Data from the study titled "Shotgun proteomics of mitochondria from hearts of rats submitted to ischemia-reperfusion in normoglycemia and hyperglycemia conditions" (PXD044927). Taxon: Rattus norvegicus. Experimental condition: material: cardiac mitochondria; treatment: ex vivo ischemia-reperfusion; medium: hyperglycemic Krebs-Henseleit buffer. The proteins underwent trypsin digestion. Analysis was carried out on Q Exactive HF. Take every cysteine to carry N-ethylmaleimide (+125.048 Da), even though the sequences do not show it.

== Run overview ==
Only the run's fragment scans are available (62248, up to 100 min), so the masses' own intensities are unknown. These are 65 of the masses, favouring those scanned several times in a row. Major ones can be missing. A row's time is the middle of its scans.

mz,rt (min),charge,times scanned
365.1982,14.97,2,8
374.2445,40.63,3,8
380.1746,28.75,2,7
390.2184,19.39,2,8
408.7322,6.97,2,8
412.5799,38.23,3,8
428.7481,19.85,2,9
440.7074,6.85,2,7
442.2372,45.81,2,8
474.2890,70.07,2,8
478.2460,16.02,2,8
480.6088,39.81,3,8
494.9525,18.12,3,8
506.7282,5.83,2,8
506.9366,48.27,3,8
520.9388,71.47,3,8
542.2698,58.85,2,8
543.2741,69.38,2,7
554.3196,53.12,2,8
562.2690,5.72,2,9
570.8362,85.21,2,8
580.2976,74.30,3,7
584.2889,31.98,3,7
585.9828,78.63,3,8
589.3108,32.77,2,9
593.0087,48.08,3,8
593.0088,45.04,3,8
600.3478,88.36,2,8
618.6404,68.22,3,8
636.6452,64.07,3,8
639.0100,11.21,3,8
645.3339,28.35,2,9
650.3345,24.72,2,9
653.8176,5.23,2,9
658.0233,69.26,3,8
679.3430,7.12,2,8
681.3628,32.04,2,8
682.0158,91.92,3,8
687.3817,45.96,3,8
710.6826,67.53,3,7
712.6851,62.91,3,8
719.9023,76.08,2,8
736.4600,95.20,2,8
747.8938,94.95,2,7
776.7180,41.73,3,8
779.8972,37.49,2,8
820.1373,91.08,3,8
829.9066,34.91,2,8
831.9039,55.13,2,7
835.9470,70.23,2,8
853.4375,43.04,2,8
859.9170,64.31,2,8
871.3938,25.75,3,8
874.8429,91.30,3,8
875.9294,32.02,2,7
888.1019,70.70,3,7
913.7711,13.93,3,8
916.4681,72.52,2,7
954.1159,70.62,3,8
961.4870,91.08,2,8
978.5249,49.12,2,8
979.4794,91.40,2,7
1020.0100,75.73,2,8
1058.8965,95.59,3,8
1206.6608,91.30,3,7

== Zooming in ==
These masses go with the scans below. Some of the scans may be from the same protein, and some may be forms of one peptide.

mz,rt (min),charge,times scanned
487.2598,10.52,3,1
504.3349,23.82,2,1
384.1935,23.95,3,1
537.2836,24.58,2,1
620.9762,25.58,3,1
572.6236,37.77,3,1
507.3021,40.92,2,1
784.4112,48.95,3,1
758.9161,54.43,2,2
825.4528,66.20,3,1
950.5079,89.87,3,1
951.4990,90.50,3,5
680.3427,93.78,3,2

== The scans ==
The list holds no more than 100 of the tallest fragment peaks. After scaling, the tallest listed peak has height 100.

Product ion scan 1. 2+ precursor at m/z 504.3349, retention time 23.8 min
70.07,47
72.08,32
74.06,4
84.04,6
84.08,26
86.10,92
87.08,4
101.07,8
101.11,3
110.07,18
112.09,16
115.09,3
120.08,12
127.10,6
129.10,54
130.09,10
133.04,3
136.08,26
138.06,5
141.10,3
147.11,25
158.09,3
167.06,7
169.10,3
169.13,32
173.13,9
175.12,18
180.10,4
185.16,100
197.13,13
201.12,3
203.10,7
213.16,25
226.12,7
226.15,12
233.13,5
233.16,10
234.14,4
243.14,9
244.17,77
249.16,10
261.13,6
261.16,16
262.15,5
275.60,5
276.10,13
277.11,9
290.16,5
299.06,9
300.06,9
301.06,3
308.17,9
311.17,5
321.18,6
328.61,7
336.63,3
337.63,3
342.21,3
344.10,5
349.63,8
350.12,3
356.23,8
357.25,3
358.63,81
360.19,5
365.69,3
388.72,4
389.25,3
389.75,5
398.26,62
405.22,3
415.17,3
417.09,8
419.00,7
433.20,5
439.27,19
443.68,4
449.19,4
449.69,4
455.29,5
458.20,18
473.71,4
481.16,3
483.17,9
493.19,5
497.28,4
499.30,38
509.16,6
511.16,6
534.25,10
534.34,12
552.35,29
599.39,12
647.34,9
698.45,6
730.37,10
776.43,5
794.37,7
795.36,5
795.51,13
Marked peaks:
y1 147.11
y2 244.17
y3 357.25
y5 599.39
y6 698.45
y7 795.51
y7++ 398.26
b2 213.16
y1-H2O 129.10
y1-NH3 130.09
y2-H2O 226.15
y7-NH3++ 389.75
a2 185.16
internal PVN 311.17
internal VNK 342.21
internal NKI 356.23
internal PVNK 439.27
internal VNKI 455.29
internal PVNKI 552.35
P immonium 70.07
V immonium 72.08
K-NH3 immonium 84.08
L/I immonium 86.10
K immonium 101.11
Peptide candidates:
#1 LVPVNKIPK	firm

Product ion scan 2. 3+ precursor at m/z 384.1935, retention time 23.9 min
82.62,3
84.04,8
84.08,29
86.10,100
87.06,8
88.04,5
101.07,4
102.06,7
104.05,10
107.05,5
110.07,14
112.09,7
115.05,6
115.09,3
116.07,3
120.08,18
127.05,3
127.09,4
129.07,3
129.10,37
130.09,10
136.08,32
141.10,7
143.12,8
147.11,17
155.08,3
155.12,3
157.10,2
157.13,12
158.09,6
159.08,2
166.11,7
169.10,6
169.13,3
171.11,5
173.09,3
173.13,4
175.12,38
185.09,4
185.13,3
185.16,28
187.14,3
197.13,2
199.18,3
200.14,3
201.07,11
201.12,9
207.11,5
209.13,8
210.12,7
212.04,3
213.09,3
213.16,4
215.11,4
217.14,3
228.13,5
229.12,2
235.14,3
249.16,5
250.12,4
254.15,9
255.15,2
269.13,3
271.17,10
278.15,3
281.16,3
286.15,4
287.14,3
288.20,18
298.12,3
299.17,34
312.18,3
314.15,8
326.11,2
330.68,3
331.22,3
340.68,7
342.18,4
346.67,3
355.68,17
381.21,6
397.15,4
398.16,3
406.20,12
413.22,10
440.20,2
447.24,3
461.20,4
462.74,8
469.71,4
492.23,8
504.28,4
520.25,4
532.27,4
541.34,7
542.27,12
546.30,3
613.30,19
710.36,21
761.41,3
Marked peaks:
y1 175.12
y2 312.18
y3 413.22
y4 542.27
y5 613.30
y6 710.36
y6++ 355.68
y7++ 469.71
b2 213.16
y1-NH3 158.09
y6-H2O++ 346.67
y7-NH3++ 461.20
a2 185.16
internal CPA 397.15
E-H2O immonium 84.04
L/I immonium 86.10
E immonium 102.06
H immonium 110.07
R-NH3 immonium 112.09
Peptide candidates:
#1 VLCPAETHR	firm

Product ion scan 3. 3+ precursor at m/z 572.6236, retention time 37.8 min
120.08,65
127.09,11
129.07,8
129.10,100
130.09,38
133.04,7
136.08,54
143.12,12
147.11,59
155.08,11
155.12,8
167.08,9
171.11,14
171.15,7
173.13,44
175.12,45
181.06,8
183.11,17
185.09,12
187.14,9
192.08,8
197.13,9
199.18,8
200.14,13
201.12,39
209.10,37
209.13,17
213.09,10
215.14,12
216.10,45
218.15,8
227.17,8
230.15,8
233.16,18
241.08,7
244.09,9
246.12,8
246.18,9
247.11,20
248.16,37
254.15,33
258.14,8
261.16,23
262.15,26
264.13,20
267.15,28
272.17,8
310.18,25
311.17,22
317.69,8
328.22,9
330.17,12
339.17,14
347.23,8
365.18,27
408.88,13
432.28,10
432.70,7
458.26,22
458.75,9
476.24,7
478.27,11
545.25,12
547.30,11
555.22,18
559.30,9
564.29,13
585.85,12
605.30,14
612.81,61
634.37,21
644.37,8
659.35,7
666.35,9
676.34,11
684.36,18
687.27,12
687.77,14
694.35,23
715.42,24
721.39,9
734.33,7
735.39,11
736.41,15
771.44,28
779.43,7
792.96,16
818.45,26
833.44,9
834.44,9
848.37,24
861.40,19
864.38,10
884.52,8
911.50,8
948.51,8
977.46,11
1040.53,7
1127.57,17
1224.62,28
Marked peaks:
y1 147.11
y2 248.16
y4 432.28
y5 547.30
y6 684.36
y8 911.50
y9 1040.53
y10 1127.57
y10++ 564.29
y11 1224.62
y11++ 612.81
y12++ 694.35
b2 201.12
y1-H2O 129.10
y1-NH3 130.09
y2-H2O 230.15
y6-H2O 666.35
b2-H2O 183.11
b3-H2O 311.17
a2 173.13
Y immonium 136.08
Peptide candidates:
#1 LSQYPSENLHDAITK	firm

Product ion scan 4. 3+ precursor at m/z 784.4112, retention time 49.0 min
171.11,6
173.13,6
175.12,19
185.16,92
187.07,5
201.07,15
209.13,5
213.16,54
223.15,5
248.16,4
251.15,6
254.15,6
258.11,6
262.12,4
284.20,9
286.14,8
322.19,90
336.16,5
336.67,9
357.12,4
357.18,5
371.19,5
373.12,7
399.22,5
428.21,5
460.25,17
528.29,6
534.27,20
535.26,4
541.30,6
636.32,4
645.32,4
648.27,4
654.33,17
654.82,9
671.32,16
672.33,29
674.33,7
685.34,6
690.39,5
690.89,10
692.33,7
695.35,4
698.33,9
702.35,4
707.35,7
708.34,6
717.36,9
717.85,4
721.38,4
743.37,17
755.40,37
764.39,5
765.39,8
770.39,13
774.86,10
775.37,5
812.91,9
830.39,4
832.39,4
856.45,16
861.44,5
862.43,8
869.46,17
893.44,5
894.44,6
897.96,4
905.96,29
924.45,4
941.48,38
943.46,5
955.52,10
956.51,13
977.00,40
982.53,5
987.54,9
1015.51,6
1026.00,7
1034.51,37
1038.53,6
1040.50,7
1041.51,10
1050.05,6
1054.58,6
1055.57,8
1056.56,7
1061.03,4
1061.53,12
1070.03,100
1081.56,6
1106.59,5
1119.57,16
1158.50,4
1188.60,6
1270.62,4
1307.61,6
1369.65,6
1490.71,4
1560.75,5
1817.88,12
Marked peaks:
y1 175.12
y2 322.19
y4 534.27
y5 671.32
y5++ 336.16
y6 770.39
y7 869.46
y8 982.53
y13++ 755.40
y14++ 812.91
y15++ 862.43
y16++ 905.96
y17++ 941.48
y18++ 977.00
y19++ 1034.51
y20++ 1070.03
y21++ 1119.57
b2 213.16
b3 284.20
b4 399.22
b6 541.30
b14 1369.65
b14++ 685.34
b20++ 1015.51
y19-NH3++ 1026.00
y20-H2O++ 1061.03
y20-NH3++ 1061.53
b11-NH3 1038.53
a2 185.16
internal VA 171.11
internal AD 187.07
internal ADA 258.11
internal VAD 286.14
internal VADA 357.18
internal ENAI 428.21
Peptide candidates:
#1 IVADAASVDGRENAIVVHPDFR	firm
Further peaks fit a co-eluting peptide: SGCQQAASEHGLVVIAPDTSPR, charge 3, m/z 783.38; its peaks: b3 373.12, y4 460.25, y6 672.33, y7 743.37, y8 856.45, y9 955.52, y10 1054.58

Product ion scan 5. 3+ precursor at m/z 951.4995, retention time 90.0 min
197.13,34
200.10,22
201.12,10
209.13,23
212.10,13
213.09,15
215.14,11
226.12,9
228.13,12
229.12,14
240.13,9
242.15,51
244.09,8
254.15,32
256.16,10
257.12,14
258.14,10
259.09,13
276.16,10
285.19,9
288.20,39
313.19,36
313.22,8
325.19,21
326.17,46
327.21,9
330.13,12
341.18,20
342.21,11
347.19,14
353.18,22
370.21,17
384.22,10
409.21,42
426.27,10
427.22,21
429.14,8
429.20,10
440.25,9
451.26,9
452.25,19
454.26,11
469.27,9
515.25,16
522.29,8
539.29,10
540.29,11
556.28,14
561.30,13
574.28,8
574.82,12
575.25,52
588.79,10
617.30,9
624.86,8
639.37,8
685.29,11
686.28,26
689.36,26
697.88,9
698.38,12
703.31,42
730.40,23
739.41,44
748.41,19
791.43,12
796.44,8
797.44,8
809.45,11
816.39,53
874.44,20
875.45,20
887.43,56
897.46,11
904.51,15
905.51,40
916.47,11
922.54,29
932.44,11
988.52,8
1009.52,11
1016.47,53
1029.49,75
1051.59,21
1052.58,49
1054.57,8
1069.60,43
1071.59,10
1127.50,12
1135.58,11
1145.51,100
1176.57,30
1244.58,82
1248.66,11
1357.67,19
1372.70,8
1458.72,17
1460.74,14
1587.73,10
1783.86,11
Marked peaks:
y6 617.30
y7 730.40
y8++ 409.21
y9 874.44
y19++ 988.52
b8 875.45
y9-NH3++ 429.20
Peptide candidates:
#1 FAQILTSNPQVN[+0.9840]AFAIFIGSLGDQAAR via the M+2 peak	tentative
#2 FAQILTSNPQ[+0.9840]VNAFAIFIGSLGDQAAR via the M+2 peak	speculative

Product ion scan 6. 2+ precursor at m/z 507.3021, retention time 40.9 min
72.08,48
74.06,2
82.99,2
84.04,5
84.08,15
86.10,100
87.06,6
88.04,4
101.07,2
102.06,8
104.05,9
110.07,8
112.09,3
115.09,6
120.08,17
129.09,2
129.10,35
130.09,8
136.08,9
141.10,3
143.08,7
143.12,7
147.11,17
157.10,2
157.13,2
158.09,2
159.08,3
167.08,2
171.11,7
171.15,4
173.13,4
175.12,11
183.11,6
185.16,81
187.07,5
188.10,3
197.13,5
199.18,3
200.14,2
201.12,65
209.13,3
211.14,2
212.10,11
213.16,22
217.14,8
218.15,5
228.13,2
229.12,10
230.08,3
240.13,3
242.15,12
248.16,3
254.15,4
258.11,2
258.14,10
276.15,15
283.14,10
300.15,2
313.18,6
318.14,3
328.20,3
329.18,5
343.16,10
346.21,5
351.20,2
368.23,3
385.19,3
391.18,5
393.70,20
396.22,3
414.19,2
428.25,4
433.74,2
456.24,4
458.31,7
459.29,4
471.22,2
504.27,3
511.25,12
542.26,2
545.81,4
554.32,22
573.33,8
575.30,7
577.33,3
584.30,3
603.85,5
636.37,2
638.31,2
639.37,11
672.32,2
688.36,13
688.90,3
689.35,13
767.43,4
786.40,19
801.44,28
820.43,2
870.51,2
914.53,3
Marked peaks:
y1 147.11
y2 218.15
y3 346.21
y4 459.29
y5 573.33
y6 688.36
y7 801.44
y8 914.53
b2 213.16
y1-H2O 129.10
y1-NH3 130.09
y2-H2O 200.14
y2-NH3 201.12
y3-H2O 328.20
y3-NH3 329.18
a2 185.16
internal NL 228.13
internal LD 229.12
internal DN 230.08
internal LQ 242.15
internal LQA 313.18
internal LDN 343.16
internal ILDN 456.24
internal DNLQ 471.22
V immonium 72.08
Q-NH3 immonium 84.04
K-NH3 immonium 84.08
L/I immonium 86.10
N immonium 87.06
D immonium 88.04
Q immonium 101.07
Peptide candidates:
#1 VILDNLQAK	firm

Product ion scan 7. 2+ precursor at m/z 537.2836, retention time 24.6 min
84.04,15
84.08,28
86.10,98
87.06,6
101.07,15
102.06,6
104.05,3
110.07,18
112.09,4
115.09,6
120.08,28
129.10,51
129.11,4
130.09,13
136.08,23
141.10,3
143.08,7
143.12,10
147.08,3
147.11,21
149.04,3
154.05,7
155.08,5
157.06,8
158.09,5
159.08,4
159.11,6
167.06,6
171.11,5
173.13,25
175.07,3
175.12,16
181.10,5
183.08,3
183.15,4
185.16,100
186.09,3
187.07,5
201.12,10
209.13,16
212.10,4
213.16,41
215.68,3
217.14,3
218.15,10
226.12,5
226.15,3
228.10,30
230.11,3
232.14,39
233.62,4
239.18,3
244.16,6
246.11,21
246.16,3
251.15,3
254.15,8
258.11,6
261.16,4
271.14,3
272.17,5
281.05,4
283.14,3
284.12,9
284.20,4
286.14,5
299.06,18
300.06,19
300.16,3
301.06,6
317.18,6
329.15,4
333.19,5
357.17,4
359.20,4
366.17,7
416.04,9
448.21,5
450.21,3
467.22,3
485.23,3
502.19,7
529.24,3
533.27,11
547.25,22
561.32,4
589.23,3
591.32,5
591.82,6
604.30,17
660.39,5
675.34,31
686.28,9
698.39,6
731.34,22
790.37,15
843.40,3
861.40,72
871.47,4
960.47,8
Relative to scan 4, the neutral mass is about 1277.66 Da lighter. The peaks in common include scan 4's b2, b3 and y1.
Marked peaks:
y1 175.12
y2 232.14
y5 533.27
y6 604.30
y7 675.34
y8 790.37
y9 861.40
y10 960.47
b2 213.16
b3 284.20
y1-NH3 158.09
y9-H2O 843.40
a2 185.16
internal AAS-H2O 212.10
internal AAS 230.11
internal ADA 258.11
internal VAD 286.14
internal ADAA 329.15
internal VADA 357.17
L/I immonium 86.10
R-NH3 immonium 112.09
R immonium 129.11
Peptide candidates:
#1 IVADAASVDGR	firm

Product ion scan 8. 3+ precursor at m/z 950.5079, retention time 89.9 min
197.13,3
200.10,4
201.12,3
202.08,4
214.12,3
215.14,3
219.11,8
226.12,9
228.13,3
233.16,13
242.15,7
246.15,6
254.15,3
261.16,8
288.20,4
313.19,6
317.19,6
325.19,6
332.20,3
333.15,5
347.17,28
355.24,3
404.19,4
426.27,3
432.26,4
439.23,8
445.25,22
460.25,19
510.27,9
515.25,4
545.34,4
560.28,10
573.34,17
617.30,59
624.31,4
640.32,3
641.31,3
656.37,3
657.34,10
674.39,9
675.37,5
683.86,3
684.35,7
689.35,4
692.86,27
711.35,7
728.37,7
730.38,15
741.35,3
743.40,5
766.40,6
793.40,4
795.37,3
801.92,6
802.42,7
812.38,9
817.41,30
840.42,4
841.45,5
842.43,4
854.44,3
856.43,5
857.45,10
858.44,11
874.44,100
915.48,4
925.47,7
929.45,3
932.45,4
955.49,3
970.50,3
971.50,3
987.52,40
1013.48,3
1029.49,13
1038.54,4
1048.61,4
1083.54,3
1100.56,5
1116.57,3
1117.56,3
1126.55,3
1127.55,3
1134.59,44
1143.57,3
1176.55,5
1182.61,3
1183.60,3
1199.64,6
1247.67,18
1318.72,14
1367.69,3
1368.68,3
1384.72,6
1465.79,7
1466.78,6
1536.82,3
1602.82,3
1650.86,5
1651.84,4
Marked peaks:
y2 246.15
y3 317.19
y4 445.25
y5 560.28
y6 617.30
y7 730.38
y8 817.41
y9 874.44
y10 987.52
y11 1134.59
y12 1247.67
y13 1318.72
y15 1536.82
y16 1650.86
b2 219.11
b3 347.17
b4 460.25
b5 573.34
b6 674.39
b10 1100.56
b11 1199.64
b13 1384.72
b15 1602.82
y9-H2O 856.43
y10-NH3 970.50
y11-H2O 1116.57
y11-NH3 1117.56
b6-H2O 656.37
b8-H2O 857.45
b8-NH3 858.44
b9-NH3 955.49
b10-NH3 1083.54
b11-NH3 1182.61
b13-NH3 1367.69
a4 432.26
a5 545.34
internal LT-H2O 197.13
internal AQ 200.10
internal SL 201.12
internal SN 202.08
internal VN 214.12
internal LT 215.14
internal PQ 226.12
internal QV 228.13
internal IF-CO 233.16
internal QI 242.15
internal IF 261.16
internal AQI 313.19
internal PQV 325.19
internal FAI 332.20
internal NAF 333.15
internal NAFA 404.19
internal AQIL 426.27
internal NPQV 439.23
internal PQVNA 510.27
y10-NH3 M+1 971.50
Peptide candidates:
#1 FAQILTSNPQVNAFAIFIGSLGDQAAR	firm

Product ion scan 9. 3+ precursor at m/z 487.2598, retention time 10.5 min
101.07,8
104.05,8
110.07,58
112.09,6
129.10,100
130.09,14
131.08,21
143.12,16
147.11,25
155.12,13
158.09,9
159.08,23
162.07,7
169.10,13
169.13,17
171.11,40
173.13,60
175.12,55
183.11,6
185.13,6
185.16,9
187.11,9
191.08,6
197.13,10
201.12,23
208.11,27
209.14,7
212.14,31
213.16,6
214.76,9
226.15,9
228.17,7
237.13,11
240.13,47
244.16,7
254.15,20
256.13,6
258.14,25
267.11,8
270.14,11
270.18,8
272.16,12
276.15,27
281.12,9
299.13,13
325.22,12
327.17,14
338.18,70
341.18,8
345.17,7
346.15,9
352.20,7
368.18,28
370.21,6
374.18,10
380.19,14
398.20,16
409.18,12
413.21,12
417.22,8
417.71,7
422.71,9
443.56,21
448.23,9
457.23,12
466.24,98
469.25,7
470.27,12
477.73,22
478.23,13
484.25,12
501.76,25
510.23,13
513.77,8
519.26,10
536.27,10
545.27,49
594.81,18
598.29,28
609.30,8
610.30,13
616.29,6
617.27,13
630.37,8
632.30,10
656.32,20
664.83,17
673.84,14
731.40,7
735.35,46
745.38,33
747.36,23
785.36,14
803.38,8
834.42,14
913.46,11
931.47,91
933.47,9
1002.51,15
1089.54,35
Marked peaks:
y1 147.11
y2 276.15
y3 413.21
y4 484.25
y5 598.29
y6 735.35
y6++ 368.18
y7 834.42
y7++ 417.71
y8 931.47
y8++ 466.24
y9 1002.51
y9++ 501.76
y10 1089.54
y10++ 545.27
y11++ 594.81
y13++ 673.84
b2 171.11
b3 272.16
y1-H2O 129.10
y1-NH3 130.09
y2-H2O 258.14
y8-H2O 913.46
y8-H2O++ 457.23
y10-H2O++ 536.27
y13-H2O++ 664.83
b3-H2O 254.15
a2 143.12
a3 244.16
internal GT-CO 131.08
internal GT 159.08
internal AP 169.10
internal PV-CO 169.13
internal TV-CO 173.13
internal TV-H2O 183.11
internal VS 187.11
internal PV 197.13
internal TV 201.12
internal VH-CO 209.14
internal VH 237.13
internal SAP 256.13
internal HE 267.11
internal GTVS 345.17
internal PVHN 448.23
internal PVHNA 519.26
internal PVHNAH 656.32
H immonium 110.07
Peptide candidates:
#1 IGTVSAPVHNAHEK	firm

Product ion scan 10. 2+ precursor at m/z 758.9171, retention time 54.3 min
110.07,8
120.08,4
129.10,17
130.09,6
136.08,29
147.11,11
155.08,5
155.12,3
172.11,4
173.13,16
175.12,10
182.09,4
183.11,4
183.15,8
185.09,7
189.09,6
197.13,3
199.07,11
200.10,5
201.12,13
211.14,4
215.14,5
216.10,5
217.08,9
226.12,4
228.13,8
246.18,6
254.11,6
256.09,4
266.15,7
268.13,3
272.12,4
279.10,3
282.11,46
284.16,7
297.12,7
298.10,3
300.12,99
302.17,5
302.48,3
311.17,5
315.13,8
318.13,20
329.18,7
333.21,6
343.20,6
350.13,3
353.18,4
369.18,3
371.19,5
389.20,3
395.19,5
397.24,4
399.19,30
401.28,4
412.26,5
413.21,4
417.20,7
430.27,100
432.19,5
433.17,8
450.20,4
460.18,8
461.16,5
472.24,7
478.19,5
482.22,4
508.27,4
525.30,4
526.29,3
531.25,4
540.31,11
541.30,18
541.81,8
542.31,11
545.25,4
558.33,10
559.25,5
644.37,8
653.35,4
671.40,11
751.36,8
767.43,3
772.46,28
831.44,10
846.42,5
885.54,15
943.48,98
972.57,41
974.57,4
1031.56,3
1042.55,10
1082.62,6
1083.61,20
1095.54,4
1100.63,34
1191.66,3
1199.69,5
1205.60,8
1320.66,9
Marked peaks:
y1 147.11
y2 246.18
y3 333.21
y4 430.27
y5 558.33
y6 671.40
y7 772.46
y8 885.54
y9 972.57
y10 1100.63
y11 1199.69
b2 217.08
b3 318.13
b4 417.20
b5 545.25
b8 846.42
y1-H2O 129.10
y1-NH3 130.09
y4-H2O 412.26
y5-H2O 540.31
y5-NH3 541.30
y10-H2O 1082.62
y10-NH3 1083.61
y10-H2O++ 541.81
y10-NH3++ 542.31
b2-H2O 199.07
b3-H2O 300.12
b4-H2O 399.19
a2 189.09
a4 389.20
internal TV-CO 173.13
internal TV-H2O 183.11
internal PS 185.09
internal LT-H2O 197.13
internal TV 201.12
internal LT 215.14
internal QS 216.10
internal QP 226.12
internal VQ 228.13
internal PSV-H2O 266.15
internal PSV 284.16
internal TVQ-H2O 311.17
internal TVQ 329.18
internal TLQ 343.20
Peptide candidates:
#1 DTTVQSLTLQPSVK	firm

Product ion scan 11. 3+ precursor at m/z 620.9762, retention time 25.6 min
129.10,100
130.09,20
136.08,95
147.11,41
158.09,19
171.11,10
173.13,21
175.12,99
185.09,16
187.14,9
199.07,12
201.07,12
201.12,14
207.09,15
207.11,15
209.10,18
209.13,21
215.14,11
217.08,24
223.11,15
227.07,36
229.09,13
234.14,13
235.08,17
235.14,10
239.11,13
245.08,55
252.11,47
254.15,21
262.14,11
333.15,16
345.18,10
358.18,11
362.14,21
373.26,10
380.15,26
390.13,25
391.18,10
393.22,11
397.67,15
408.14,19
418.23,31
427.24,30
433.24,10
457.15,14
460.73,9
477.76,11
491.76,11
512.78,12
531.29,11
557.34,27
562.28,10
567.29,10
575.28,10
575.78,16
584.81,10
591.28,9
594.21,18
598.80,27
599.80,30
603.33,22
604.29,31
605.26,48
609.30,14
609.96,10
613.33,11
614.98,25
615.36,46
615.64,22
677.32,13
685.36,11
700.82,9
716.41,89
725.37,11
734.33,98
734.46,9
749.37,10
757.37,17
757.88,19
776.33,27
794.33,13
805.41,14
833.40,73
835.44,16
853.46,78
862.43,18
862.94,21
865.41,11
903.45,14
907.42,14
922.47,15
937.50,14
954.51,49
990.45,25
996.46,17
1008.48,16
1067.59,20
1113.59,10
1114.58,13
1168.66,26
Marked peaks:
y1 175.12
y3 373.26
y5 615.36
y6 716.41
y7 853.46
y7++ 427.24
y8 954.51
y8++ 477.76
y9 1067.59
y10 1168.66
y13++ 805.41
y14++ 862.43
b2 252.11
b4 594.21
b6 794.33
b6++ 397.67
b7 907.42
b8 1008.48
y1-NH3 158.09
y7-H2O 835.44
y7-H2O++ 418.23
b2-NH3 235.08
b6-H2O 776.33
b8-H2O 990.45
precursor-H2O+++ 614.98
internal NNC 457.15
Peptide candidates:
#1 HNNCVTLTHTNQVVR	firm

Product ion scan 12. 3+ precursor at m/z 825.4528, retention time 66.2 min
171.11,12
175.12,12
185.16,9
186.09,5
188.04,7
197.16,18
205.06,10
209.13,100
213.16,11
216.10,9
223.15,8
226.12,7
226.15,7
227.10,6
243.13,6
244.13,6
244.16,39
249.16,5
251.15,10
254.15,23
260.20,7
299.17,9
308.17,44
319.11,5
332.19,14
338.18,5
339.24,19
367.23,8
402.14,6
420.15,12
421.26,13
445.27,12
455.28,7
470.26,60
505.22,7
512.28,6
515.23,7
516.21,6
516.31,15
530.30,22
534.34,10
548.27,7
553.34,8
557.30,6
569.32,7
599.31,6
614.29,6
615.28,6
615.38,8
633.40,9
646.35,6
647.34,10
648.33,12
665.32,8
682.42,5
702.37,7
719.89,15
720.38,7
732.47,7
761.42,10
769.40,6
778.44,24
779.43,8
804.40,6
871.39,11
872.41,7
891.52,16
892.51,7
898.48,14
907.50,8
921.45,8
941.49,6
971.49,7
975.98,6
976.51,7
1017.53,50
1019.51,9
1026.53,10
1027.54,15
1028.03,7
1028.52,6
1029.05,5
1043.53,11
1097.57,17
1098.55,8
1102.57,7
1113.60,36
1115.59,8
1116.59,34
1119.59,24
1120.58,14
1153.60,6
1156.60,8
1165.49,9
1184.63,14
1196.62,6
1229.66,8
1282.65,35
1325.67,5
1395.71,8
Marked peaks:
y2 260.20
y9 1113.60
y9++ 557.30
y10 1184.63
y18++ 1027.54
b2 171.11
b3 308.17
b4 421.26
b5 534.34
b6 633.40
b7 732.47
y7-NH3 898.48
Peptide candidates:
#1 LGHILVVDEADKAPTNVTCILK	good
Further peaks fit a co-eluting peptide: GM[+15.9949]NTLVGYDLVPEPK, charge 2, m/z 824.92; its peaks: b2 205.06, y2 244.16, b3 319.11, b4 420.15, y4 470.26, y5 569.32, y6 682.42, y9 1017.53, y10 1116.59

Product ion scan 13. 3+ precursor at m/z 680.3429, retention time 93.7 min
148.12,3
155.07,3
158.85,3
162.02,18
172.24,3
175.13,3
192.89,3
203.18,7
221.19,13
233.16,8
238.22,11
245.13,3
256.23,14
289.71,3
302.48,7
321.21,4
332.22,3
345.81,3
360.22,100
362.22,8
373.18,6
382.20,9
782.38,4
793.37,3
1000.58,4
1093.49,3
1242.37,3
Marked peaks: -
Peptide candidates: not identified

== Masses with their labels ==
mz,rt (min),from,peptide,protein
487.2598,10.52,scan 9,IGTVSAPVHNAHEK,Vwa8
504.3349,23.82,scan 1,LVPVNKIPK,Vwa8
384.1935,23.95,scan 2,VLCPAETHR,Vwa8
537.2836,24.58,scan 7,IVADAASVDGR,Vwa8
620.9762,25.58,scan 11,HNNCVTLTHTNQVVR,Vwa8
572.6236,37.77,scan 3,LSQYPSENLHDAITK,Vwa8
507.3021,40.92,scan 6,VILDNLQAK,Vwa8
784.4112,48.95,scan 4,IVADAASVDGRENAIVVHPDFR,Vwa8
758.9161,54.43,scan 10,DTTVQSLTLQPSVK,Vwa8
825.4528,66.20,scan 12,LGHILVVDEADKAPTNVTCILK,Vwa8
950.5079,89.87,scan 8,FAQILTSNPQVNAFAIFIGSLGDQAAR,Vwa8
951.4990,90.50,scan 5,FAQILTSNPQVN[+0.9840]AFAIFIGSLGDQAAR via the M+2 peak (only a guess),"Vwa8, if the peptide is right"
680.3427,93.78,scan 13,unknown,-

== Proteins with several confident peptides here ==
- Scans 1, 2, 3, 4, 6, 7, 8, 9, 10, 11 and 12: 11 peptides of von Willebrand factor A domain-containing protein 8 (Vwa8, A0A0G2K3W1). These scans cover residues 668-682, 732-745, 809-822, 839-860, 876-897, 1062-1070, 1412-1426, 1656-1664, 1772-1780 and 1844-1870 of its 1905 residues. Scan 5 may belong here too.